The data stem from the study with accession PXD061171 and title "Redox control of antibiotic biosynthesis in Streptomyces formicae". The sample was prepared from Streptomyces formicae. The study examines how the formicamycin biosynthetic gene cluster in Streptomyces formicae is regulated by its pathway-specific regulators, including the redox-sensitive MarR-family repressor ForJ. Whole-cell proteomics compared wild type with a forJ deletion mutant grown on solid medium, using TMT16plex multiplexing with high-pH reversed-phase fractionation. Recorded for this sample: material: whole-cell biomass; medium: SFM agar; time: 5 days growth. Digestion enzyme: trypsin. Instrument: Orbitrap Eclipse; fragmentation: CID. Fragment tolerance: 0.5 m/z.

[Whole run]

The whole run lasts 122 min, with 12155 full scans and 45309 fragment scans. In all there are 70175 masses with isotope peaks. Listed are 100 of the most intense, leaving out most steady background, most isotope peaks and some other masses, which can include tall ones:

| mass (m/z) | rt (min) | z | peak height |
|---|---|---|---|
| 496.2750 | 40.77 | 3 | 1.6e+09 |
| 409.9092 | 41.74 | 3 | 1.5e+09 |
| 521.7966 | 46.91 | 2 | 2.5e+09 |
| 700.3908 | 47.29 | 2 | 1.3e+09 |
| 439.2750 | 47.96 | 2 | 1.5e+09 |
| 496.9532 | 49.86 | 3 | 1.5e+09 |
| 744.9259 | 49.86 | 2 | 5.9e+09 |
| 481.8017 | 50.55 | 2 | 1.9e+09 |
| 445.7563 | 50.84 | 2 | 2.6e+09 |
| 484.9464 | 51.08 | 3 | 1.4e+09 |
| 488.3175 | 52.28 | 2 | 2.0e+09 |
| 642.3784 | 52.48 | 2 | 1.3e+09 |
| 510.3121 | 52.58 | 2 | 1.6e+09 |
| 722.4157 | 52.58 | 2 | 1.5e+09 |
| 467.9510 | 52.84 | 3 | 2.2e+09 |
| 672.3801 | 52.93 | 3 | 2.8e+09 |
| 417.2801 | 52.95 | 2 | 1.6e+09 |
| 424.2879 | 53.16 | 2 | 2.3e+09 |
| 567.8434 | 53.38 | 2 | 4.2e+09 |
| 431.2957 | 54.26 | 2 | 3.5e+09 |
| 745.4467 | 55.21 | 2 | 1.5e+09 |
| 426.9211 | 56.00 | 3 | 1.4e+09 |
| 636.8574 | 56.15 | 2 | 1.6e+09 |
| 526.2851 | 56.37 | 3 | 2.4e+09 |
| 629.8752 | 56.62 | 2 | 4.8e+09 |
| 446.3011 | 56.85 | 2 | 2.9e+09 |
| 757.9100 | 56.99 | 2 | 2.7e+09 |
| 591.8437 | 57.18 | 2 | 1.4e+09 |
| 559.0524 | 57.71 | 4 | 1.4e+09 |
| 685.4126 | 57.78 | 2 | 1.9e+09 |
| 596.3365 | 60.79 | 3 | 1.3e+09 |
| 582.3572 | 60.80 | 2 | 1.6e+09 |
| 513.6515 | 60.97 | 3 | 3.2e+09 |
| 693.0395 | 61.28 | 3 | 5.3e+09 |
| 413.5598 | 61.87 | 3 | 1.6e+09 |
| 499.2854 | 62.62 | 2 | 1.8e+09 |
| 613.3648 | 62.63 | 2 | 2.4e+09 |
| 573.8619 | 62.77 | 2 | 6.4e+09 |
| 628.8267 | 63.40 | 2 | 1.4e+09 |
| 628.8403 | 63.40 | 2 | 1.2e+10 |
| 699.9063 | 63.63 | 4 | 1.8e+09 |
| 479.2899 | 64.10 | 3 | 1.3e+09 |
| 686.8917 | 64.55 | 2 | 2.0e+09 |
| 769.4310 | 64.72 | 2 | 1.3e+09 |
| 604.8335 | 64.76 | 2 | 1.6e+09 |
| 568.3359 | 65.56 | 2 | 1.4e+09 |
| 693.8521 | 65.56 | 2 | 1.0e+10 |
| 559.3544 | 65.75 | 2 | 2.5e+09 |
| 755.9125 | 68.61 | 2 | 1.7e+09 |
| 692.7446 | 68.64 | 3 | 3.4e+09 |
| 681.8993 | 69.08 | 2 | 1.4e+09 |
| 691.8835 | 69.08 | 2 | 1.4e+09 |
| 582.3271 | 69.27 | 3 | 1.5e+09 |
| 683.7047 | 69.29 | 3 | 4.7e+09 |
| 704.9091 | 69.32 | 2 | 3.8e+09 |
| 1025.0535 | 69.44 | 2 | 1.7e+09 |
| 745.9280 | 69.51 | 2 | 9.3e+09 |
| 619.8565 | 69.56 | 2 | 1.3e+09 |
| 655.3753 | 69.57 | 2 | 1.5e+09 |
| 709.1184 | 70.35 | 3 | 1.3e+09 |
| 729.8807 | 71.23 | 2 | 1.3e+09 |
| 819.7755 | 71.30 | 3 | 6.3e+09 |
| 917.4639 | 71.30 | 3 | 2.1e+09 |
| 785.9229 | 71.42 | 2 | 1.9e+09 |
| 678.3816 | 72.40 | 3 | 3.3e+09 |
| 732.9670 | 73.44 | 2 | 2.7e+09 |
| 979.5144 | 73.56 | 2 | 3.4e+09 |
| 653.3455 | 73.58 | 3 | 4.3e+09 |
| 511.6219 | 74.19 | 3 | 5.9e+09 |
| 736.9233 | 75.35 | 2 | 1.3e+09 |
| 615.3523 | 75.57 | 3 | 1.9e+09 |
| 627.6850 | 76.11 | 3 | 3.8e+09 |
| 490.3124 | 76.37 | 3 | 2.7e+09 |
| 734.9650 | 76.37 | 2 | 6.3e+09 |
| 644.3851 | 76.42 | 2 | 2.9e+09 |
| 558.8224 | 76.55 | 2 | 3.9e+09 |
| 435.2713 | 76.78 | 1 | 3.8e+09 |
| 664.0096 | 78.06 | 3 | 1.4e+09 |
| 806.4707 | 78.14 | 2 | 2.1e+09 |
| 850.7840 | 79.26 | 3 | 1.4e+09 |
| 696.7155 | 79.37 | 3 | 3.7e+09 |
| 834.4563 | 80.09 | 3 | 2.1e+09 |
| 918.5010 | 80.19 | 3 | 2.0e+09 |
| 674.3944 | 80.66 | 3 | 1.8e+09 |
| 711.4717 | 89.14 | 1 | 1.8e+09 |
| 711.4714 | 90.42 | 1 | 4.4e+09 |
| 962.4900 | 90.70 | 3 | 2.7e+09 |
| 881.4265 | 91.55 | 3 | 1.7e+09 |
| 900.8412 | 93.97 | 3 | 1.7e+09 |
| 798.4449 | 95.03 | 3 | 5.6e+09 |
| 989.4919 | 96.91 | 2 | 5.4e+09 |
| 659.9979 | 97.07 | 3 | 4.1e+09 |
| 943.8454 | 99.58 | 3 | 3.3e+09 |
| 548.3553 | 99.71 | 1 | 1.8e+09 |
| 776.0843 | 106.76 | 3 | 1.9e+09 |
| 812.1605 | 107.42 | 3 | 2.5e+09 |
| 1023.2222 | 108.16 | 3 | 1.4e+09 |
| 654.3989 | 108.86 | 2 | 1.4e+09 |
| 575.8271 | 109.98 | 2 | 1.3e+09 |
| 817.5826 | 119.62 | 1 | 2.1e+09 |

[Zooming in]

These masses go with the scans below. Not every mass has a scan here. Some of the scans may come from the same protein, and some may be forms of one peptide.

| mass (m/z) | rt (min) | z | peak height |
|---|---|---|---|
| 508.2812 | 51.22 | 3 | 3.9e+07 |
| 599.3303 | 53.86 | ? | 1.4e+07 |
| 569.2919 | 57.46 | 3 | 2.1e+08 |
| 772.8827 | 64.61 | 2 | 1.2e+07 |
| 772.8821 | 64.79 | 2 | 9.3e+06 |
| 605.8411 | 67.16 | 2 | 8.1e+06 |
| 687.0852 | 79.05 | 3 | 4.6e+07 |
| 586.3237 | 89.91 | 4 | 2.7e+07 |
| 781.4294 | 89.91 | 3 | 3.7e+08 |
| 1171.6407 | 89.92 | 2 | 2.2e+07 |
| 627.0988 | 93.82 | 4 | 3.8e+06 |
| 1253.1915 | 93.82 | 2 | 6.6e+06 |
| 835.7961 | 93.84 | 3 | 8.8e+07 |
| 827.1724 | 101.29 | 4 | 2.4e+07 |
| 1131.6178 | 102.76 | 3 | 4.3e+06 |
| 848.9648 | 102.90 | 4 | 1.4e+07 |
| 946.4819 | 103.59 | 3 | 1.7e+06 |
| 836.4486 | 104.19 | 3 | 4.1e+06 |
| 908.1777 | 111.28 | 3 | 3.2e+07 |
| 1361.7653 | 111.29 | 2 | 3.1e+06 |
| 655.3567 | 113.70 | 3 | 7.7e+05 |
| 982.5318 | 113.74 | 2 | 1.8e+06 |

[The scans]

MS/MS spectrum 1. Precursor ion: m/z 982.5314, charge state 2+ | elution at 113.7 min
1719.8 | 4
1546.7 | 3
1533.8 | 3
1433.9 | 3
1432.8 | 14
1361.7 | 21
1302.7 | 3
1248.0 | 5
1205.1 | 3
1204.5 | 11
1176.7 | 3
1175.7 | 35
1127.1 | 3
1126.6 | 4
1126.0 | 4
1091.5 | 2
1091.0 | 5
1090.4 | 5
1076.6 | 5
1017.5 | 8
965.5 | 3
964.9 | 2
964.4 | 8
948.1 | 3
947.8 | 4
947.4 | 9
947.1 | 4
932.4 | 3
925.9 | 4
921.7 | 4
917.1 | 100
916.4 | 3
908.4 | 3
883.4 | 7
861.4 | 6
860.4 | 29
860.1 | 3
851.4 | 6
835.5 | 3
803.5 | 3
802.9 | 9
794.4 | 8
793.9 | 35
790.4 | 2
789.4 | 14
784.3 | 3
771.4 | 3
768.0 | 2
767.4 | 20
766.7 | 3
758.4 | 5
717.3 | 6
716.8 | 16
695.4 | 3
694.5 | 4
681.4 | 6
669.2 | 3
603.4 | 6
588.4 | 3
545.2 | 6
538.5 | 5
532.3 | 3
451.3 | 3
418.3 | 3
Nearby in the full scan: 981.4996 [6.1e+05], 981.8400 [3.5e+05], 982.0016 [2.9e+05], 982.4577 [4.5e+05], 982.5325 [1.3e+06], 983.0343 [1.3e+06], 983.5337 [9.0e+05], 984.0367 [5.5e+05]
Fragment annotation:
  532.3 y5
  603.4 y6 +A
  789.4 y7 +W
  1017.5 y9 +EV
  1546.7 y14
  418.3 b1 +[TMTpro]-I
  947.4 b6
  1076.6 b7 +E
  1175.7 b8 +V
  1361.7 b9 +W
  1432.8 b10 +A
  1533.8 b11 +T
  1719.8 b13 +AD
  771.4 y7-H2O
  790.4 y7 13C
  1176.7 b8 13C
  1433.9 b10 13C
Match: [TMTpro]-ILETADEVWATADLL (0.99)
Protein: Alanine dehydrogenase (KY5_1673c, A0A291Q4N1)

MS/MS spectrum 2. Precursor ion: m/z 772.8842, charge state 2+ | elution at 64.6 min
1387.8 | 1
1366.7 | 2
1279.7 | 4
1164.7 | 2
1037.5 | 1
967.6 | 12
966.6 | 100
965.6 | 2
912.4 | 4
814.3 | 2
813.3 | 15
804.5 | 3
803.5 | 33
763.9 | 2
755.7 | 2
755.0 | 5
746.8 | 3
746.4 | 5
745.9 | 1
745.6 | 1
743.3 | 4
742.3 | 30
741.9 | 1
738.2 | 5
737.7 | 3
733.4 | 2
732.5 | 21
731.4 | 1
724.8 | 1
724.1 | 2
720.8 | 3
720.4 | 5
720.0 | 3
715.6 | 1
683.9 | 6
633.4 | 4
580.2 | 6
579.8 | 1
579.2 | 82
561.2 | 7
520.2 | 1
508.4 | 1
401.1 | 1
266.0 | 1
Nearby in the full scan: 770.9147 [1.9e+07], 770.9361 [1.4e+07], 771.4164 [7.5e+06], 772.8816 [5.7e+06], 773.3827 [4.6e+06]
Fragment annotation:
  579.2 y5
  742.3 y6 +Y
  813.3 y7 +A
  912.4 y8 +V
  633.4 b4
  732.5 b5 +V
  803.5 b6 +A
  966.6 b7 +Y
  1164.7 b9 +PT
  1279.7 b10 +D
  561.2 y5-H2O
  733.4 b5 13C
  743.3 y6 13C
  804.5 b6 13C
  814.3 y7 13C
  967.6 b7 13C
Match: [TMTpro]-SGALVAYPTDSC[Carbamidomethyl] (0.99)
Protein: Putative YciO protein, TsaC/YrdC-like protein (KY5_0474, A0A291Q1M2)

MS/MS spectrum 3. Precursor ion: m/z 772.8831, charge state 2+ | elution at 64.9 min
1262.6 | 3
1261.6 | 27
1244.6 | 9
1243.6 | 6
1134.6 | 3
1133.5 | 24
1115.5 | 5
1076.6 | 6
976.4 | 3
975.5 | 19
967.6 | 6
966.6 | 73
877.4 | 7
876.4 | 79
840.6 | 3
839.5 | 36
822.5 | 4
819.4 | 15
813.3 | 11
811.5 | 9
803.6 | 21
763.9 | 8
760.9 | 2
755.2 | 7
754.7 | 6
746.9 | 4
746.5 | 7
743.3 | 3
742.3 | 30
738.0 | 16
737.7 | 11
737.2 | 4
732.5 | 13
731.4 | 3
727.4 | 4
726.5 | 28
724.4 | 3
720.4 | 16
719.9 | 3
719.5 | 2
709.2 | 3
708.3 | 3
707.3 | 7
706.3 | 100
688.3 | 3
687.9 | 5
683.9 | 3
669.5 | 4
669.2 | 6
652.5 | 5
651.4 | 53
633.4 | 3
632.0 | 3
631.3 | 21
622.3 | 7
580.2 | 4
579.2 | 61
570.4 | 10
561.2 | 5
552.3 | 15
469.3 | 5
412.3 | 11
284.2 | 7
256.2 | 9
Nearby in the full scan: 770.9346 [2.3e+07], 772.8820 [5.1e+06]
The same precursor as scan 2 and at about the same time. Recurring here: scan 2's b4, b5, b6, b7, y5, y6 and y7.
Fragment annotation:
  579.2 y5
  742.3 y6 +Y
  813.3 y7 +A
  633.4 b4
  732.5 b5 +V
  803.6 b6 +A
  966.6 b7 +Y
  561.2 y5-H2O
  724.4 y6-H2O
  1261.6 b10-H2O
  763.9 p-H2O 2+
  580.2 y5 13C
  743.3 y6 13C
  967.6 b7 13C
  1262.6 b10-H2O 13C
Match: [TMTpro]-SGALVAYPTDSC[Carbamidomethyl] (0.75); else something else (0.25)
Protein: Putative YciO protein, TsaC/YrdC-like protein (KY5_0474, A0A291Q1M2), if the peptide is right

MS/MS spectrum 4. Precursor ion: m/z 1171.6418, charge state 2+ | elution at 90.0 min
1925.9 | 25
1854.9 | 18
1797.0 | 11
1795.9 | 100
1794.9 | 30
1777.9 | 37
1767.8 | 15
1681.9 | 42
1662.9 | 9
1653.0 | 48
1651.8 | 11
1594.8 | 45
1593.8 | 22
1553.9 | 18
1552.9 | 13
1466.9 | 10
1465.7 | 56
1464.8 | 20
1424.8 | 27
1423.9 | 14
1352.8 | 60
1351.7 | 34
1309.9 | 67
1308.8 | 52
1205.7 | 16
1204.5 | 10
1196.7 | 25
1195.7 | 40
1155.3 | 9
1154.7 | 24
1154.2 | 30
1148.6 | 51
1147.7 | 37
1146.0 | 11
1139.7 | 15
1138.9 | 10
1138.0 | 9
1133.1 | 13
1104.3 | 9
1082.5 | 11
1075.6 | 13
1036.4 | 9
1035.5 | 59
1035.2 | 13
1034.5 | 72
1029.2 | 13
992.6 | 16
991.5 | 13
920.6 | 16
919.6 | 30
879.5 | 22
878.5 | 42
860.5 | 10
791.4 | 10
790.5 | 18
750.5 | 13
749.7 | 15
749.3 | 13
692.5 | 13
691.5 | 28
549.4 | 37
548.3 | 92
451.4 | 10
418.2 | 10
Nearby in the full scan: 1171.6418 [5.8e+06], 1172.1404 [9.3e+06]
Fragment annotation:
  451.4 y1 +K[TMTpro]
  749.7 y4 +SNP
  878.5 y5 +E
  991.5 y6 +I
  1195.7 y8 +GF
  1308.8 y9 +L
  1423.9 y10 +D
  1552.9 y11 +E
  1651.8 y12 +V
  418.2 b1 +[TMTpro]-L
  691.5 b4 +ASD
  790.5 b5 +V
  919.6 b6 +E
  1034.5 b7 +D
  1147.7 b8 +L
  1351.7 b10 +GF
  1464.8 b11 +I
  1593.8 b12 +E
  1794.9 b14 +SN
  860.5 y5-H2O
  1662.9 b13-H2O
  1777.9 b14-NH3
  548.3 y2 or a3
  692.5 b4 13C
  791.4 b5 13C
  879.5 y5 13C
  920.6 b6 13C
  1196.7 y8 13C
Match: [TMTpro]-LASDVEDLGFIESNPK[TMTpro] (0.99)
Protein: Translation initiation factor IF-3 (infC, A0A291Q4J1)

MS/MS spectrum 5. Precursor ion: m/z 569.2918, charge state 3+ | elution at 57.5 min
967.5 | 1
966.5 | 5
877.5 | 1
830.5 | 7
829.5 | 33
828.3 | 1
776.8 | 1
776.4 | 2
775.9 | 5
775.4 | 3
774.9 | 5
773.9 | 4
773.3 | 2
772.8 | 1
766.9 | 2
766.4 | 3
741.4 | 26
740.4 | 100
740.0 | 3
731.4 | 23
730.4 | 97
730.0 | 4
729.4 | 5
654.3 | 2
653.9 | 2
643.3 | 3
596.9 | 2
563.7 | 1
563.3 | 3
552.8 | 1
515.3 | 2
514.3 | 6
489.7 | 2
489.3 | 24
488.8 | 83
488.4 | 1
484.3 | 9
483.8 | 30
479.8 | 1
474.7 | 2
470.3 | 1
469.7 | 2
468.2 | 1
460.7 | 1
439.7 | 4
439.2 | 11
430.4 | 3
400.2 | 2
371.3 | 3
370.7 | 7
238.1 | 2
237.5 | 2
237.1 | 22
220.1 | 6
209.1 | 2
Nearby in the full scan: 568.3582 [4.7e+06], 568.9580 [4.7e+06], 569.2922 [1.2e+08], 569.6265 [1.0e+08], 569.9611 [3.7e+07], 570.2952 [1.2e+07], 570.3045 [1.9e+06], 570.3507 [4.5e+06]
Fragment annotation:
  514.3 y4
  643.3 y5 +E
  740.4 y6 +P
  370.7 y6 2+
  439.2 y7 2+ +H
  488.8 y8 2+ +V
  730.4 b3 +[TMTpro]-YFD
  829.5 b4 +V
  966.5 b5 +H
  483.8 b5 2+
  596.9 b7 2+ +PE
  766.4 b10 2+ +NPQ
  430.4 y7-H2O 2+
  515.3 y4 13C
  731.4 b3 13C
  741.4 y6 13C
  830.5 b4 13C
  967.5 b5 13C
Match: [TMTpro]-YFDVHPENPQR (0.99)
Protein: Putative YciO protein, TsaC/YrdC-like protein (KY5_0474, A0A291Q1M2)

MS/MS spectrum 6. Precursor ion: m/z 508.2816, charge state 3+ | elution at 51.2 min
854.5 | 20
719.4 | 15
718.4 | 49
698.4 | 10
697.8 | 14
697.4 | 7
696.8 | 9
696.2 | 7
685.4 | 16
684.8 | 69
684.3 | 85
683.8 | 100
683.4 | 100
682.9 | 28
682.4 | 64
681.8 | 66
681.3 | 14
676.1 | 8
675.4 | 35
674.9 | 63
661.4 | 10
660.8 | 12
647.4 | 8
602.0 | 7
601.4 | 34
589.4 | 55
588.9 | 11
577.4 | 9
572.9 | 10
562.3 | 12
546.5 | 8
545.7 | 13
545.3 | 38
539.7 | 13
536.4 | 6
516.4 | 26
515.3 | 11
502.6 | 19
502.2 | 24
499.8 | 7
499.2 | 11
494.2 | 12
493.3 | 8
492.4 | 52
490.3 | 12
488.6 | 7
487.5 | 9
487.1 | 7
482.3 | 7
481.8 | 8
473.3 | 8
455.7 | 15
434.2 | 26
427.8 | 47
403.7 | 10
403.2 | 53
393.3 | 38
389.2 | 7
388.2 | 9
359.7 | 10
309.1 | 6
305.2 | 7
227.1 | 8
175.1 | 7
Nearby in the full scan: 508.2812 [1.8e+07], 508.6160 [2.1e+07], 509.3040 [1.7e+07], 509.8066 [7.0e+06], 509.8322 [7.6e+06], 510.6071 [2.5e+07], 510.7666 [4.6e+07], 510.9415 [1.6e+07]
Fragment annotation:
  175.1 y1 +R
  492.4 y4 +LGF
  718.4 y6 +PE
  359.7 y6 2+
  545.3 y9 2+ +QSR
  434.2 b1 +[TMTpro]-E
  562.3 b2 +Q
  403.2 b4 2+ +SR
  516.4 b6 2+ +PE
  572.9 b7 2+ +L
  601.4 b8 2+ +G
  674.9 b9 2+ +F
  305.2 y2-NH3
  536.4 y9-H2O 2+
  502.6 p-H2O 3+
  493.3 y4 13C
  719.4 y6 13C
Match: [TMTpro]-EQSRPELGFR (0.99)
Protein: Translation initiation factor IF-3 (infC, A0A291Q4J1)

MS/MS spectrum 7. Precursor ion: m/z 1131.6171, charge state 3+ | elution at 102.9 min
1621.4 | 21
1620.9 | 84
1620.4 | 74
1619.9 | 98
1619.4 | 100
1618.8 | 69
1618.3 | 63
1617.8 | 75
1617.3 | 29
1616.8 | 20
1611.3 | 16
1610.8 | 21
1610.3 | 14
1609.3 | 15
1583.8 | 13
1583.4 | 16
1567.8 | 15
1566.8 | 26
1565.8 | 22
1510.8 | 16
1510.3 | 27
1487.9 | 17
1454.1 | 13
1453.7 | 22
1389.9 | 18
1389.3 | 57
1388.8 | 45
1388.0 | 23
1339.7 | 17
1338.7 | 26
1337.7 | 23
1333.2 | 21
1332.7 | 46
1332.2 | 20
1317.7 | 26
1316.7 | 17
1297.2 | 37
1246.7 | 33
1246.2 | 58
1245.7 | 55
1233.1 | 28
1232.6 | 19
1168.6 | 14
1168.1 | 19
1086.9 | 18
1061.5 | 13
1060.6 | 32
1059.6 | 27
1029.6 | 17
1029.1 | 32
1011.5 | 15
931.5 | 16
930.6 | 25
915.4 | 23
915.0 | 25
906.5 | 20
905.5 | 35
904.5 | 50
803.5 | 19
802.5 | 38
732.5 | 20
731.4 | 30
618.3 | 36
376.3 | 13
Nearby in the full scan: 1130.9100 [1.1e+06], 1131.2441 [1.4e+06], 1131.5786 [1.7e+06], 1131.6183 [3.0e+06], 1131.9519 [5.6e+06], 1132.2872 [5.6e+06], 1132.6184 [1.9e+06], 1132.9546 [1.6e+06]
Fragment annotation:
  904.5 y5
  1060.6 y6 +R
  1245.7 y8 +NA
  1316.7 y9 +A
  915.0 y14 2+
  1029.1 y16 2+ +LD
  1168.1 y18 2+ +YD
  1232.6 y19 2+ +E
  1332.2 y21 2+ +AQ
  376.3 b1 +[TMTpro]-A
  618.3 b3 +LE
  731.4 b4 +L
  802.5 b5 +A
  930.6 b6 +Q
  1059.6 b7 +E
  1337.7 b9 +YD
  1565.8 b11 +LD
  1333.2 b22-H2O 2+
  803.5 b5 13C
  905.5 y5 13C
  931.5 b6 13C
  1061.5 y6 13C
  1566.8 b11 13C
Match: [TMTpro]-ALELAQEYDLDLVEVAANARPPVC[Carbamidomethyl]K[TMTpro] (0.99)
Protein: Translation initiation factor IF-3 (infC, A0A291Q4J1)

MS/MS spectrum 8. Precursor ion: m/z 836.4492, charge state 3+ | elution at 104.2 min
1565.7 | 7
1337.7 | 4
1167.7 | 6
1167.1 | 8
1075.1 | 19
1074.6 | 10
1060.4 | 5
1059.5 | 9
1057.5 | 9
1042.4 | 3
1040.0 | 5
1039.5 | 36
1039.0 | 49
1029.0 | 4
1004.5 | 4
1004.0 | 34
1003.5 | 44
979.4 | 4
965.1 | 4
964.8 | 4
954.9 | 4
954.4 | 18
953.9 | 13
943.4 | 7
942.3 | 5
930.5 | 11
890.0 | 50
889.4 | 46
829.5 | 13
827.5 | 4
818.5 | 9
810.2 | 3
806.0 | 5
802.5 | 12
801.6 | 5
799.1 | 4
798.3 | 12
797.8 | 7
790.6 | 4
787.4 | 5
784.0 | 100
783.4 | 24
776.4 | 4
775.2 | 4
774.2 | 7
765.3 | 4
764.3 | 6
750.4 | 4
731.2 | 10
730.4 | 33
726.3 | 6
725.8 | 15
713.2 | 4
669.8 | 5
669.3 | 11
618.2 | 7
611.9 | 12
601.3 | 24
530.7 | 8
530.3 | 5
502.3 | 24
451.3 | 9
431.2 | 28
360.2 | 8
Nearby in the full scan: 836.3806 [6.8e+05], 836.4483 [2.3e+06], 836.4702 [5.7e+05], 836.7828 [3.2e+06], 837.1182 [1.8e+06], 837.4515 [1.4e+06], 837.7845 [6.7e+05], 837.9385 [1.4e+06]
Compared with scan 7, this peptide measures about 885.50 Da lighter. Recurring here: that scan's b3, b5, b6, b7, b9 and b11. Moved by the same mass: that scan's y8 to 360.2 (y3 here), y9 to 431.2 (y4 here).
Fragment annotation:
  360.2 y3 +NAR
  431.2 y4 +A
  502.3 y5 +A
  601.3 y6 +V
  730.4 y7 +E
  829.5 y8 +V
  1057.5 y10 +DL
  618.2 b3 +[TMTpro]-ALE
  802.5 b5 +LA
  930.5 b6 +Q
  1059.5 b7 +E
  611.9 b8 2+ +Y
  1337.7 b9 +D
  725.8 b10 2+ +L
  1565.7 b11 +D
  783.4 b11 2+
  890.0 b13 2+ +LV
  954.4 b14 2+ +E
  1003.5 b15 2+ +V
  1039.0 b16 2+ +A
  1075.1 b17 2+ +A
  1167.1 b19 2+ +NA
  731.2 y7 13C
  1060.4 b7 13C
Match: [TMTpro]-ALELAQEYDLDLVEVAANAR (0.99)
Protein: Translation initiation factor IF-3 (infC, A0A291Q4J1)

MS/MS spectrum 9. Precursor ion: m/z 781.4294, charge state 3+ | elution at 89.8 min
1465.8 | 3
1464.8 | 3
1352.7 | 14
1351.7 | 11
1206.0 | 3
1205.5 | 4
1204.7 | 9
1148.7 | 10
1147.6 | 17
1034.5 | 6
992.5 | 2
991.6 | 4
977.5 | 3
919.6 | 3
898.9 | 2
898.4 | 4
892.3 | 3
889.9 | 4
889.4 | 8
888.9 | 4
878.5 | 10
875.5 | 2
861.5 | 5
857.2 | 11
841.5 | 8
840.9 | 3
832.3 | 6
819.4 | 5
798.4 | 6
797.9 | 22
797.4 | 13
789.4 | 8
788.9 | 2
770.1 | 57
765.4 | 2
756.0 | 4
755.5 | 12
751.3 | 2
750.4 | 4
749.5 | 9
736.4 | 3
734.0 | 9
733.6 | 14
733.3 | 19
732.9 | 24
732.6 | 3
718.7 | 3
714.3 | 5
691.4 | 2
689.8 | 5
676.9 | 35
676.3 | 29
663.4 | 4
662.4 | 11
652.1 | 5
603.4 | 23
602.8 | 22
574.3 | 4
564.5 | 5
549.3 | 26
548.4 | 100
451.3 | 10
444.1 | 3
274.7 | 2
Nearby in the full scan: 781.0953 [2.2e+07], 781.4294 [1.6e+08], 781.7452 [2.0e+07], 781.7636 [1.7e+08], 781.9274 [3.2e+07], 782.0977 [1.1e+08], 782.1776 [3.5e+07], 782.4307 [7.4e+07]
Same neutral mass as scan 4, at another charge and at about the same time. Shared peaks include scan 4's b7, b8, b10, b11, y1, y4, y5 and y6.
Fragment annotation:
  451.3 y1 +K[TMTpro]
  548.4 y2 +P
  274.7 y2 2+
  662.4 y3 +N
  749.5 y4 +S
  878.5 y5 +E
  991.6 y6 +I
  691.4 b4
  919.6 b6 +VE
  1034.5 b7 +D
  1147.6 b8 +L
  574.3 b8 2+
  1204.7 b9 +G
  602.8 b9 2+
  1351.7 b10 +F
  676.3 b10 2+
  1464.8 b11 +I
  732.9 b11 2+
  797.9 b12 2+ +E
  840.9 b13 2+ +S
  861.5 y5-NH3
  888.9 b14-H2O 2+
  549.3 y2 13C
  750.4 y4 13C
  992.5 y6 13C
  1148.7 b8 13C
  1205.5 b9 13C
  1465.8 b11 13C
Match: [TMTpro]-LASDVEDLGFIESNPK[TMTpro] (0.99)
Protein: Translation initiation factor IF-3 (infC, A0A291Q4J1)

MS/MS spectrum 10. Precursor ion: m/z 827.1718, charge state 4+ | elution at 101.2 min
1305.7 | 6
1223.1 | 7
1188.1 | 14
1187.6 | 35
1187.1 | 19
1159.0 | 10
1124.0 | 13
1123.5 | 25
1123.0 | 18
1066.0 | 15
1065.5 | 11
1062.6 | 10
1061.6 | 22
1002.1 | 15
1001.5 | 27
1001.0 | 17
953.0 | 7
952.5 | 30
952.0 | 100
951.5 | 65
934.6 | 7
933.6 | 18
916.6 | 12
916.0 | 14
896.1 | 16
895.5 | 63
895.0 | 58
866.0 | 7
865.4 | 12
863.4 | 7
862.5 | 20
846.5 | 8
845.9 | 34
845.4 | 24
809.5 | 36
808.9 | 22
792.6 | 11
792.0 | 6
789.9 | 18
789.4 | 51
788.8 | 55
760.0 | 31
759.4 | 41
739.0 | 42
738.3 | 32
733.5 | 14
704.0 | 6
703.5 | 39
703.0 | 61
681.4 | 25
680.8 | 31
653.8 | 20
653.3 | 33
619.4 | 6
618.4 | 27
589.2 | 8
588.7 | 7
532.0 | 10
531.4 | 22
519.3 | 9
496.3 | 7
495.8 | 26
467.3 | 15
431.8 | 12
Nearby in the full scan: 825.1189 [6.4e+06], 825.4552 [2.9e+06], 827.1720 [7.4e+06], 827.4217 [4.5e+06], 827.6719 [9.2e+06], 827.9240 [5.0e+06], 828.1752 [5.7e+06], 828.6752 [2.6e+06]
Fragment annotation:
  680.8 y10 2+
  738.3 y11 2+ +D
  788.8 y12 2+ +T
  845.9 y13 2+ +L
  895.0 y14 2+ +V
  952.0 y15 2+ +I
  1001.5 y16 2+ +V
  1066.0 y17 2+ +E
  1123.5 y18 2+ +D
  1159.0 y19 2+ +A
  1187.6 y20 2+ +G
  792.0 y20 3+
  1223.1 y21 2+ +A
  519.3 b2 +[TMTpro]-TL
  618.4 b3 +V
  733.5 b4 +D
  862.5 b5 +E
  933.6 b6 +A
  1061.6 b8 +GA
  1305.7 b10 +DE
  808.9 b13 2+ +VIV
  865.4 b14 2+ +L
  916.0 b15 2+ +T
  619.4 b3 13C
  863.4 b5 13C
  934.6 b6 13C
  1062.6 b8 13C
Match: [TMTpro]-TLVDEAGADEVIVLTDPHYVEEFFHR (0.99)
Protein: Indole-3-glycerol phosphate synthase (KY5_6257, A0A291QIK4)

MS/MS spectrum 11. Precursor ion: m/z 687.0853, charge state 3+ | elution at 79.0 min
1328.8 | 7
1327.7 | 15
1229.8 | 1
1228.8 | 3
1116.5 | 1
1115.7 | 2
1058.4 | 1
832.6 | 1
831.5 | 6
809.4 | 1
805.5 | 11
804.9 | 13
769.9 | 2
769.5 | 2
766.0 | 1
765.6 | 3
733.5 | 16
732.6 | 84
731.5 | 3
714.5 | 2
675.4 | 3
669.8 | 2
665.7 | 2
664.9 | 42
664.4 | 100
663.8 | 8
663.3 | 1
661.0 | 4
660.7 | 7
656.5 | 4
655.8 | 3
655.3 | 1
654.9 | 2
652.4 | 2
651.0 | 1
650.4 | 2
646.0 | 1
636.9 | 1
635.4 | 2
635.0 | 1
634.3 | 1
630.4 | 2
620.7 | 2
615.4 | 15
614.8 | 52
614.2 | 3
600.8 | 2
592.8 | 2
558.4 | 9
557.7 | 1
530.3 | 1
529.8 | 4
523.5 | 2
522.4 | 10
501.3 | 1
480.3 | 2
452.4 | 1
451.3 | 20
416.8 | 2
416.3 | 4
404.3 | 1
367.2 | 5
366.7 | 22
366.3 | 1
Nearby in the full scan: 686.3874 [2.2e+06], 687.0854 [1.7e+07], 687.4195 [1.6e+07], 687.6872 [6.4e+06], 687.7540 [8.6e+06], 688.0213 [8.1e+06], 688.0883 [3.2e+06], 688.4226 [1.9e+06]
Fragment annotation:
  451.3 y1 +K[TMTpro]
  522.4 y2 +A
  732.6 y4 +PL
  366.7 y4 2+
  529.8 b8 2+
  1327.7 b11 +GIV
  664.4 b11 2+
  769.5 b13 2+ +PL
  804.9 b14 2+ +A
  558.4 b3 or b9 2+
  614.8 b10 2+ or y9 2+
  452.4 y1 13C
  523.5 y2 13C
  733.5 y4 13C
  1328.8 b11 13C
Match: [TMTpro]-VGPSGEQVGIVPLAK[TMTpro] (0.99)
Protein: Translation initiation factor IF-3 (infC, A0A291Q4J1)

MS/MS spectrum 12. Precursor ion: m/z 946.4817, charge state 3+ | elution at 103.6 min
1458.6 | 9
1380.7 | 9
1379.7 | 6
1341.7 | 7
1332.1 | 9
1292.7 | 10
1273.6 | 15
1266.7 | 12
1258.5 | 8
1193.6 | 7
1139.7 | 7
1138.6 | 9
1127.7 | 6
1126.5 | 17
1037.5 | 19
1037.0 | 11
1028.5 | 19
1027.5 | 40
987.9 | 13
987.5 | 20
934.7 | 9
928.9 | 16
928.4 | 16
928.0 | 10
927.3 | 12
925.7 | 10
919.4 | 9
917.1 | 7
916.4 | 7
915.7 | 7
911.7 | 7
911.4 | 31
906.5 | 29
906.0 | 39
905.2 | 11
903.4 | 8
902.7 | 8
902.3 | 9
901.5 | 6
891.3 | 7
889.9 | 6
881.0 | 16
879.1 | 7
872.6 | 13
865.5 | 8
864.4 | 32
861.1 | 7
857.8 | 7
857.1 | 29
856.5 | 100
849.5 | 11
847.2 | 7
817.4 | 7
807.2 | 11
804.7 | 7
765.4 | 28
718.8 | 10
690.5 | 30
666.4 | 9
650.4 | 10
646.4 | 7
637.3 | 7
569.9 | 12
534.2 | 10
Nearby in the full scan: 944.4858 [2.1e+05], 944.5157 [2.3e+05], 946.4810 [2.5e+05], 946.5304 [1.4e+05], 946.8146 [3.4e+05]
Fragment annotation:
  650.4 y5
  765.4 y6 +D
  864.4 y7 +V
  1027.5 y8 +Y
  1126.5 y9 +V
  1273.6 y10 +F
  637.3 y10 2+
  1458.6 y12 +GQ
  1138.6 b7
  1266.7 b8 +Q
  1379.7 b9 +L
  690.5 b9 2+
  718.8 b10 2+ +G
  856.5 b12 2+ +QF
  906.0 b13 2+ +V
  987.5 b14 2+ +Y
  1037.0 b15 2+ +V
  1332.1 b20 2+
  865.5 y7 13C
  1028.5 y8 13C
  1127.7 y9 13C
  1139.7 b7 13C
Match: [TMTpro]-LVC[Carbamidomethyl]ENFAQLGQFVYVDNDVFR (0.90)
Protein: Putative YciO protein, TsaC/YrdC-like protein (KY5_0474, A0A291Q1M2)

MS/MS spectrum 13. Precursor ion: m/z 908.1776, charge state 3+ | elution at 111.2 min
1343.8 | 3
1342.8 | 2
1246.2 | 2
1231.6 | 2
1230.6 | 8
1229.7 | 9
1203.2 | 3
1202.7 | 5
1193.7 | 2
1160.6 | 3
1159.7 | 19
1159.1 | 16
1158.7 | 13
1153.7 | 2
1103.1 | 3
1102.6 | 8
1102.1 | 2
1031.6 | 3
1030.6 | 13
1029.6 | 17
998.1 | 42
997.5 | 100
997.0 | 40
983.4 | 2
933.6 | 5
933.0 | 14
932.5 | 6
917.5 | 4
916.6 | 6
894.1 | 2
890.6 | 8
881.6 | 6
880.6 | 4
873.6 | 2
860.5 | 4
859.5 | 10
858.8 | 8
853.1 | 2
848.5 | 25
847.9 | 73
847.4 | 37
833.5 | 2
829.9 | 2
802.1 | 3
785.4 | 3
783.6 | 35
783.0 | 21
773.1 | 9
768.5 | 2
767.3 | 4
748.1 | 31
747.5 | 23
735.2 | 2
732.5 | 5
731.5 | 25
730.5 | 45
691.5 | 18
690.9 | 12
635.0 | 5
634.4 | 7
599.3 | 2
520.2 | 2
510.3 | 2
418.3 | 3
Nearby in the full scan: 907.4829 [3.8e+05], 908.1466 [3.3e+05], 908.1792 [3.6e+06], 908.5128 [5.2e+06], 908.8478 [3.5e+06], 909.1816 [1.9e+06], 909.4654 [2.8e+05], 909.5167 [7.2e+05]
Fragment annotation:
  730.5 y7
  859.5 y8 +E
  916.6 y9 +G
  1029.6 y10 +L
  1158.7 y11 +E
  1229.7 y12 +A
  1342.8 y13 +L
  418.3 b1 +[TMTpro]-I
  767.3 b4 +PDH
  634.4 b9 2+
  690.9 b10 2+ +L
  747.5 b11 2+ +L
  783.0 b12 2+ +A
  847.9 b13 2+ +E
  933.0 b15 2+ +LG
  997.5 b16 2+ +E
  1102.6 b18 2+ +PL
  1159.1 b19 2+ +L
  731.5 y7 13C
  768.5 b4 13C
  860.5 y8 13C
  917.5 y9 13C
  1030.6 y10 13C
  1230.6 y12 13C
Match: [TMTpro]-IPDHTVTQALLAELGEPLLSSTL (0.99)
Protein: Putative YciO protein, TsaC/YrdC-like protein (KY5_0474, A0A291Q1M2)

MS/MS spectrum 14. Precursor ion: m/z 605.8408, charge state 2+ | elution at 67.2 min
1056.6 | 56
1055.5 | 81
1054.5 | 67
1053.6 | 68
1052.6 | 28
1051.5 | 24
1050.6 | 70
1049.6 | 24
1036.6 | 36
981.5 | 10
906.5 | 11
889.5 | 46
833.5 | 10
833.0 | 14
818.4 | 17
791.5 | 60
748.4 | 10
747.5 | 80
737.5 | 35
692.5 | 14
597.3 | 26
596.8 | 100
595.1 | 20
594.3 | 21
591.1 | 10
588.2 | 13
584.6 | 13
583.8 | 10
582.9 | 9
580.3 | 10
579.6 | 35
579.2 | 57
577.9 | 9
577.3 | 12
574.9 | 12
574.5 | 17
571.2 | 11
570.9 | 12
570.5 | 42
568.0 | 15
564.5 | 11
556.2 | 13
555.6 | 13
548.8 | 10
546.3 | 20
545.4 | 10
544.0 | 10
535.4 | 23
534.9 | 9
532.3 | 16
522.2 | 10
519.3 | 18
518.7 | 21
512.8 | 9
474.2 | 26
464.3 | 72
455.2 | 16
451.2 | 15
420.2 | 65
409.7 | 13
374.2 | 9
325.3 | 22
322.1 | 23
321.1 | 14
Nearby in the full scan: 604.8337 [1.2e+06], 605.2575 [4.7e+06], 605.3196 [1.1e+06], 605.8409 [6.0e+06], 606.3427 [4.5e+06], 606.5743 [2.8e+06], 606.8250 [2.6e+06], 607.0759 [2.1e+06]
Fragment annotation:
  322.1 y2 +FR
  464.3 y4 +AA
  692.5 y6 +VE
  791.5 y7 +V
  420.2 b1 +[TMTpro]-D
  519.3 b2 +V
  747.5 b4 +VE
  818.4 b5 +A
  889.5 b6 +A
  1036.6 b7 +F
  596.8 p-H2O 2+
  748.4 b4 13C
Match: [TMTpro]-DVVEAAFR (0.99)
Protein: Transcriptional regulator, TetR family (KY5_0171c, A0A291Q0G4)

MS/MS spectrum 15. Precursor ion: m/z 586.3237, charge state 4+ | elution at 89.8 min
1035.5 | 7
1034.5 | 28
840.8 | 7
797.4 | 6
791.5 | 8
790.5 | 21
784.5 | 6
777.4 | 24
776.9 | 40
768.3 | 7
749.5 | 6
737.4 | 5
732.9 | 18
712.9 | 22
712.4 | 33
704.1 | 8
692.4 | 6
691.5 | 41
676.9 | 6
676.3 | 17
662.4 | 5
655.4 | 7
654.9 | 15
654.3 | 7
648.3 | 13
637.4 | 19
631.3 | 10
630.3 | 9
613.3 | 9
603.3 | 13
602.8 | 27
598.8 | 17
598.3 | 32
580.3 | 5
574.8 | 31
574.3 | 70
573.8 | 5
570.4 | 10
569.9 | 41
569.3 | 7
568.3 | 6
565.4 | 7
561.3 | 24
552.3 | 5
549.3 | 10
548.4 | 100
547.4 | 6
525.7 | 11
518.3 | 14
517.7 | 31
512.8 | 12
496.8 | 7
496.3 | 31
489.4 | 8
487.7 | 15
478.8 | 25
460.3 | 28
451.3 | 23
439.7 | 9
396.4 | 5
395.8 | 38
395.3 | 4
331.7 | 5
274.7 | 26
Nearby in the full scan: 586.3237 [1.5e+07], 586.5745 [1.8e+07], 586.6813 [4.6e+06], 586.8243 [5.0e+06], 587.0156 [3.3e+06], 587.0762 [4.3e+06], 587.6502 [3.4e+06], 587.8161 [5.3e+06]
Same neutral mass as scan 9, in a different charge state and at about the same time. Shared peaks include that scan's b10 2+, b11 2+, b12 2+, y1, y2, y2 2+, y3 and y4.
Fragment annotation:
  451.3 y1 +K[TMTpro]
  548.4 y2 +P
  274.7 y2 2+
  662.4 y3 +N
  749.5 y4 +S
  439.7 y5 2+ +E
  496.3 y6 2+ +I
  569.9 y7 2+ +F
  598.3 y8 2+ +G
  654.9 y9 2+ +L
  712.4 y10 2+ +D
  776.9 y11 2+ +E
  489.4 b2 +[TMTpro]-LA
  691.5 b4 +SD
  790.5 b5 +V
  395.8 b5 2+
  1034.5 b7 +ED
  517.7 b7 2+
  574.3 b8 2+ +L
  602.8 b9 2+ +G
  676.3 b10 2+ +F
  732.9 b11 2+ +I
  797.4 b12 2+ +E
  565.4 b8-H2O 2+
  549.3 y2 13C
  692.4 b4 13C
  791.5 b5 13C
  1035.5 b7 13C
Match: [TMTpro]-LASDVEDLGFIESNPK[TMTpro] (0.99)
Protein: Translation initiation factor IF-3 (infC, A0A291Q4J1)

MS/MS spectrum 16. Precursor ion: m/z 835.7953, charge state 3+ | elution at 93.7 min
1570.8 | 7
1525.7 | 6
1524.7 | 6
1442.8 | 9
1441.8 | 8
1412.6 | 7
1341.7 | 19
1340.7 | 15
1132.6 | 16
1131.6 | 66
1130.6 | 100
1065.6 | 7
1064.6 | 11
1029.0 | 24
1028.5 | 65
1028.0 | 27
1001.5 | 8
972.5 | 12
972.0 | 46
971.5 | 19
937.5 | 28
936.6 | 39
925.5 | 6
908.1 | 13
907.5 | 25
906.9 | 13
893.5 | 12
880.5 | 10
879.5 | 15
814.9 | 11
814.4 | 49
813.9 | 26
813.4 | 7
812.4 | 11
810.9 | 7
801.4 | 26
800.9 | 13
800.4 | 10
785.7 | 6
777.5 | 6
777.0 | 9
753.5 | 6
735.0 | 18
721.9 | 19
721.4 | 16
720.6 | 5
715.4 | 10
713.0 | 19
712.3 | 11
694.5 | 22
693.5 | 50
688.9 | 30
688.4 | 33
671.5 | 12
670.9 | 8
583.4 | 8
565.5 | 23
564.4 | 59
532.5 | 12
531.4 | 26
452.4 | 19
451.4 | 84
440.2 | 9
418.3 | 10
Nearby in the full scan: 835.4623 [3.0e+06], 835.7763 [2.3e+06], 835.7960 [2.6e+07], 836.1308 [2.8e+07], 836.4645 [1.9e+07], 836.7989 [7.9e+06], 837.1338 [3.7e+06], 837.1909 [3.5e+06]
Fragment annotation:
  451.4 y1 +K[TMTpro]
  564.4 y2 +I
  693.5 y3 +E
  879.5 y4 +W
  440.2 y4 2+
  936.6 y5 +G
  1064.6 y6 +Q
  583.4 y7 2+ +T
  688.4 y9 2+ +PL
  418.3 b1 +[TMTpro]-L
  531.4 b2 +L
  1001.5 b6
  1130.6 b7 +E
  1340.7 b9 +PL
  670.9 b9 2+
  1441.8 b10 +T
  721.4 b10 2+
  785.7 b11 2+ +Q
  814.4 b12 2+ +G
  906.9 b13 2+ +W
  971.5 b14 2+ +E
  1028.5 b15 2+ +I
  452.4 y1 13C
  532.5 b2 13C
  565.5 y2 13C
  694.5 y3 13C
  880.5 y4 13C
  937.5 y5 13C
  1065.6 y6 13C
  1131.6 b7 13C
Match: [TMTpro]-LLPDEEEPLTQGWEIK[TMTpro] (0.99)
Protein: Putative YciO protein, TsaC/YrdC-like protein (KY5_0474, A0A291Q1M2)

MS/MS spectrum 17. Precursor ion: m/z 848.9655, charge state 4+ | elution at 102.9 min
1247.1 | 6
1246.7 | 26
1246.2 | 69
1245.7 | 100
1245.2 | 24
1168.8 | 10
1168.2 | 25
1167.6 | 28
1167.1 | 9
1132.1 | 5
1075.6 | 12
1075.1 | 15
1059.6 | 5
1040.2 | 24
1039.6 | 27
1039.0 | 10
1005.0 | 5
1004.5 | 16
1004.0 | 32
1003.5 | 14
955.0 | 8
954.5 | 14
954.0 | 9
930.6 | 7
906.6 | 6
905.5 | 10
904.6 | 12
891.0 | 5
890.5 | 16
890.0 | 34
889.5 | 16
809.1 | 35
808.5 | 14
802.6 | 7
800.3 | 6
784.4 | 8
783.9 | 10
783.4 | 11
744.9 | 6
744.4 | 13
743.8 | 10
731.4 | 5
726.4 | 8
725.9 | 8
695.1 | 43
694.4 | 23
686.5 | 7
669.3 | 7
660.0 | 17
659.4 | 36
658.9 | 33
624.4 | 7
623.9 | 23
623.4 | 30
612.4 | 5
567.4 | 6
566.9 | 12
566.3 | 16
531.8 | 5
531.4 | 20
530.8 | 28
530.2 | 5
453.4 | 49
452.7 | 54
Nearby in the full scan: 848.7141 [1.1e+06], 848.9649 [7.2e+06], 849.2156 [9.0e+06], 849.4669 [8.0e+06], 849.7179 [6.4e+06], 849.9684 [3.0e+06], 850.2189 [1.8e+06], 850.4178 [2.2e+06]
The same neutral mass as scan 7, in a different charge state and at about the same time. Shared peaks include scan 7's b4, b5, b6, b7, y5 and y8.
Fragment annotation:
  904.6 y5
  452.7 y5 2+
  1245.7 y8 +NAR
  623.4 y8 2+
  658.9 y9 2+ +A
  694.4 y10 2+ +A
  808.5 y12 2+ +EV
  731.4 b4
  802.6 b5 +A
  930.6 b6 +Q
  1059.6 b7 +E
  889.5 b13 2+
  954.5 b14 2+ +E
  1004.0 b15 2+ +V
  1039.0 b16 2+ +A
  1167.1 b19 2+ +ANA
  1245.2 b20 2+ +R
  530.8 y6 2+ or b7 2+
  566.3 y7 2+ or y13-H2O 3+
Match: [TMTpro]-ALELAQEYDLDLVEVAANARPPVC[Carbamidomethyl]K[TMTpro] (0.99)
Protein: Translation initiation factor IF-3 (infC, A0A291Q4J1)

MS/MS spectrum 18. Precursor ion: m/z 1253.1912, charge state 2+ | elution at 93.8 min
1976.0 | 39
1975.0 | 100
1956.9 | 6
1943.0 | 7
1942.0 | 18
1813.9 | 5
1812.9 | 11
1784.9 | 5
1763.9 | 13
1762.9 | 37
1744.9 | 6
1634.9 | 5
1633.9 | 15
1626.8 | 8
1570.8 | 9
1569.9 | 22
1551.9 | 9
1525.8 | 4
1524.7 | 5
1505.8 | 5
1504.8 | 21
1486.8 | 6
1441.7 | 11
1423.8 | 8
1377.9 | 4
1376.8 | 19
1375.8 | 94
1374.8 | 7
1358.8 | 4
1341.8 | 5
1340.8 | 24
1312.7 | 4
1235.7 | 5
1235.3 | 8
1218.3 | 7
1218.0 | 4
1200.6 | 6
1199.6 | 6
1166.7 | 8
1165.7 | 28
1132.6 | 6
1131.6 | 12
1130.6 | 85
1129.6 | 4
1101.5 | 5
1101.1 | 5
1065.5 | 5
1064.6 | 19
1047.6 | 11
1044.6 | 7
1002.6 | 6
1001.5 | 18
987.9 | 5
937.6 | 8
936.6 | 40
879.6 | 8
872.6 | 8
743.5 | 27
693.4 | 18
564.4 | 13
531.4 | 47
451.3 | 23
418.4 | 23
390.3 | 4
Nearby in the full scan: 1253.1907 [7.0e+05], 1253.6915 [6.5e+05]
The same neutral mass as scan 16, in a different charge state and at about the same time. Shared peaks include scan 16's b9, b10, y1, y2, y3, y4, y5 and y6.
Fragment annotation:
  451.3 y1 +K[TMTpro]
  564.4 y2 +I
  693.4 y3 +E
  879.6 y4 +W
  936.6 y5 +G
  1064.6 y6 +Q
  1165.7 y7 +T
  1375.8 y9 +PL
  1504.8 y10 +E
  1633.9 y11 +E
  1762.9 y12 +E
  1975.0 y14 +PD
  987.9 y14 2+
  1044.6 y15 2+ +L
  418.4 b1 +[TMTpro]-L
  531.4 b2 +L
  743.5 b4 +PD
  872.6 b5 +E
  1001.5 b6 +E
  1130.6 b7 +E
  1340.8 b9 +PL
  1441.7 b10 +T
  1569.9 b11 +Q
  1626.8 b12 +G
  1812.9 b13 +W
  1942.0 b14 +E
  1047.6 y6-NH3
  1358.8 y9-NH3
  1486.8 y10-H2O
  1744.9 y12-H2O
  1956.9 y14-H2O
  1423.8 b10-H2O
  1551.9 b11-H2O
  390.3 a1
  1199.6 a8
  1312.7 a9
  1784.9 a13
  937.6 y5 13C
  1002.6 b6 13C
  1065.5 y6 13C
  1131.6 b7 13C
  1166.7 y7 13C
  1341.8 b9 13C
  1376.8 y9 13C
  1505.8 y10 13C
  1570.8 b11 13C
  1634.9 y11 13C
  1763.9 y12 13C
  1813.9 b13 13C
  1943.0 b14 13C
  1976.0 y14 13C
Match: [TMTpro]-LLPDEEEPLTQGWEIK[TMTpro] (0.99)
Protein: Putative YciO protein, TsaC/YrdC-like protein (KY5_0474, A0A291Q1M2)

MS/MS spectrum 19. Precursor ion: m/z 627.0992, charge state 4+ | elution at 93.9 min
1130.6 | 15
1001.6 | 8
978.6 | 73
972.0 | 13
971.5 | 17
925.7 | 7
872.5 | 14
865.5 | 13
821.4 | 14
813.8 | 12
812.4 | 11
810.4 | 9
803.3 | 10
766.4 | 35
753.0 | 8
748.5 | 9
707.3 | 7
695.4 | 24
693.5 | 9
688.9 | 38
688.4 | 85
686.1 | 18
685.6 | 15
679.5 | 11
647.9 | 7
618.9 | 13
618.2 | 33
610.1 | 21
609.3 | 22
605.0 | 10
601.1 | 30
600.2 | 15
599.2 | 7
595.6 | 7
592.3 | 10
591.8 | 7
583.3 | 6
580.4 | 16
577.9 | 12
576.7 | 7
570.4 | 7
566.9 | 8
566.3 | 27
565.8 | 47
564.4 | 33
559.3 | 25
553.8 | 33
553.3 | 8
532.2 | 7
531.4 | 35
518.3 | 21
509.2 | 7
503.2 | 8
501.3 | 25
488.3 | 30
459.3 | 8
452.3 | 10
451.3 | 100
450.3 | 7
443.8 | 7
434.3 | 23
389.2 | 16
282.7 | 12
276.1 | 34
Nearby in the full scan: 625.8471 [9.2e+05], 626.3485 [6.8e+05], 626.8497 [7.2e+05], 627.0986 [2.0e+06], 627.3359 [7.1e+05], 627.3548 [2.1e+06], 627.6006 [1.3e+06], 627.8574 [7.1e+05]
Same neutral mass as scan 18, in a different charge state and at about the same time. Recurring here: scan 18's b2, b5, b6, b7, y1, y2 and y3.
Fragment annotation:
  451.3 y1 +K[TMTpro]
  564.4 y2 +I
  282.7 y2 2+
  693.5 y3 +E
  583.3 y7 2+
  688.4 y9 2+ +PL
  753.0 y10 2+ +E
  531.4 b2 +[TMTpro]-LL
  872.5 b5 +PDE
  1001.6 b6 +E
  1130.6 b7 +E
  813.8 b12 2+
  971.5 b14 2+ +WE
  434.3 y1-NH3
  679.5 y9-H2O 2+
  452.3 y1 13C
  532.2 b2 13C
Match: [TMTpro]-LLPDEEEPLTQGWEIK[TMTpro] (0.99)
Protein: Putative YciO protein, TsaC/YrdC-like protein (KY5_0474, A0A291Q1M2)

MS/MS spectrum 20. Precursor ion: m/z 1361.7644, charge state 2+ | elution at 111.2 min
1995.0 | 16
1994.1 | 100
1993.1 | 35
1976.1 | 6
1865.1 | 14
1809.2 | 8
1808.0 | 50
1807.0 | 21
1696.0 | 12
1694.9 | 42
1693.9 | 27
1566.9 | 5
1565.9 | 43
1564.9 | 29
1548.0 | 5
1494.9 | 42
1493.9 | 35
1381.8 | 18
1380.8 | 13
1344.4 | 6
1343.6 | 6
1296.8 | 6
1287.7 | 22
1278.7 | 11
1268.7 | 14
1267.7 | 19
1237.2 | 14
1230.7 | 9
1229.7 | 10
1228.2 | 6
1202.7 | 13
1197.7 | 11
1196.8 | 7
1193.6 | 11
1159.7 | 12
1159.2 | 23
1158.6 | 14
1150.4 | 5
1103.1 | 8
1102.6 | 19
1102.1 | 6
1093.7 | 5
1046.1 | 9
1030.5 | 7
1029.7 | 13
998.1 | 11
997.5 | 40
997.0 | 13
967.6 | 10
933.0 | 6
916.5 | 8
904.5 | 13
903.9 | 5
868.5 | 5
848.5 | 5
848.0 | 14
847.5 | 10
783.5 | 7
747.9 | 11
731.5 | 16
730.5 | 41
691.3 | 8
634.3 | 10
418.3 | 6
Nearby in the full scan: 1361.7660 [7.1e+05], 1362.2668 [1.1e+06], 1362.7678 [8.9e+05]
The same neutral mass as scan 13, in a different charge state and at about the same time. The peaks in common include that scan's b13 2+, b16 2+, b18 2+, y7, y9, y10, y11 and y12.
Fragment annotation:
  730.5 y7
  916.5 y9 +GE
  1029.7 y10 +L
  1158.6 y11 +E
  1229.7 y12 +A
  418.3 b1 +[TMTpro]-I
  868.5 b5
  967.6 b6 +V
  1196.8 b8 +TQ
  1267.7 b9 +A
  1380.8 b10 +L
  1493.9 b11 +L
  1564.9 b12 +A
  1693.9 b13 +E
  847.5 b13 2+
  1807.0 b14 +L
  1993.1 b16 +GE
  997.5 b16 2+
  1102.1 b18 2+ +PL
  1548.0 b12-NH3
  1976.1 b16-NH3
  731.5 y7 13C
  1030.5 y10 13C
  1230.7 y12 13C
  1268.7 b9 13C
Match: [TMTpro]-IPDHTVTQALLAELGEPLLSSTL (0.99)
Protein: Putative YciO protein, TsaC/YrdC-like protein (KY5_0474, A0A291Q1M2)

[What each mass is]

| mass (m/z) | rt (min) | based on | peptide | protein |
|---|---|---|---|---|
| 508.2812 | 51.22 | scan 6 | [TMTpro]-EQSRPELGFR | infC |
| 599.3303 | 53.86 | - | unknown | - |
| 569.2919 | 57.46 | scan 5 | [TMTpro]-YFDVHPENPQR | Putative YciO protein, TsaC/YrdC-like protein (A0A291Q1M2) |
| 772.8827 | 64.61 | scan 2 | [TMTpro]-SGALVAYPTDSC[Carbamidomethyl] | Putative YciO protein, TsaC/YrdC-like protein (A0A291Q1M2) |
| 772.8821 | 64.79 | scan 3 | [TMTpro]-SGALVAYPTDSC[Carbamidomethyl] (uncertain) | Putative YciO protein, TsaC/YrdC-like protein (A0A291Q1M2), if the peptide is right |
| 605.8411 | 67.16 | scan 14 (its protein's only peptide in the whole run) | [TMTpro]-DVVEAAFR | Transcriptional regulator, TetR family (A0A291Q0G4) (rests on one peptide) |
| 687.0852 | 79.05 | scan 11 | [TMTpro]-VGPSGEQVGIVPLAK[TMTpro] | infC |
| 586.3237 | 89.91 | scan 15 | [TMTpro]-LASDVEDLGFIESNPK[TMTpro] | infC |
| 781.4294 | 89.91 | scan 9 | [TMTpro]-LASDVEDLGFIESNPK[TMTpro] | infC |
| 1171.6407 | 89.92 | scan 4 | [TMTpro]-LASDVEDLGFIESNPK[TMTpro] | infC |
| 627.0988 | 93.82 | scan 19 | [TMTpro]-LLPDEEEPLTQGWEIK[TMTpro] | Putative YciO protein, TsaC/YrdC-like protein (A0A291Q1M2) |
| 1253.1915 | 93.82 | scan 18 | [TMTpro]-LLPDEEEPLTQGWEIK[TMTpro] | Putative YciO protein, TsaC/YrdC-like protein (A0A291Q1M2) |
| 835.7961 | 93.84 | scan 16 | [TMTpro]-LLPDEEEPLTQGWEIK[TMTpro] | Putative YciO protein, TsaC/YrdC-like protein (A0A291Q1M2) |
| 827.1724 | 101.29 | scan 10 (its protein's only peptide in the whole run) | [TMTpro]-TLVDEAGADEVIVLTDPHYVEEFFHR | Indole-3-glycerol phosphate synthase (A0A291QIK4) (rests on one peptide) |
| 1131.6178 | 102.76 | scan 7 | [TMTpro]-ALELAQEYDLDLVEVAANARPPVC[Carbamidomethyl]K[TMTpro] | infC |
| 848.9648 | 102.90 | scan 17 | [TMTpro]-ALELAQEYDLDLVEVAANARPPVC[Carbamidomethyl]K[TMTpro] | infC |
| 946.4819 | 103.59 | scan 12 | [TMTpro]-LVC[Carbamidomethyl]ENFAQLGQFVYVDNDVFR | Putative YciO protein, TsaC/YrdC-like protein (A0A291Q1M2) |
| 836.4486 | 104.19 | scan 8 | [TMTpro]-ALELAQEYDLDLVEVAANAR | infC |
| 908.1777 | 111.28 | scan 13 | [TMTpro]-IPDHTVTQALLAELGEPLLSSTL | Putative YciO protein, TsaC/YrdC-like protein (A0A291Q1M2) |
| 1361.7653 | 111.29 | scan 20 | [TMTpro]-IPDHTVTQALLAELGEPLLSSTL | Putative YciO protein, TsaC/YrdC-like protein (A0A291Q1M2) |
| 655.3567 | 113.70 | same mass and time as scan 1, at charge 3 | [TMTpro]-ILETADEVWATADLL | Alanine dehydrogenase (A0A291Q4N1) |
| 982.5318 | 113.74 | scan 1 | [TMTpro]-ILETADEVWATADLL | Alanine dehydrogenase (A0A291Q4N1) |

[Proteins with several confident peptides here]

- Scans 2, 5, 12, 13, 16, 18, 19 and 20: 5 peptides of Putative YciO protein, TsaC/YrdC-like protein (KY5_0474, A0A291Q1M2). These scans cover residues 4-14, 26-37, 67-87 and 123-161 of its 206 residues. Scan 3 may belong here too.
- Scans 4, 6, 7, 8, 9, 11, 15 and 17: 5 peptides of Translation initiation factor IF-3 (infC, A0A291Q4J1). These scans cover residues 4-43, 111-120 and 125-140 of its 205 residues.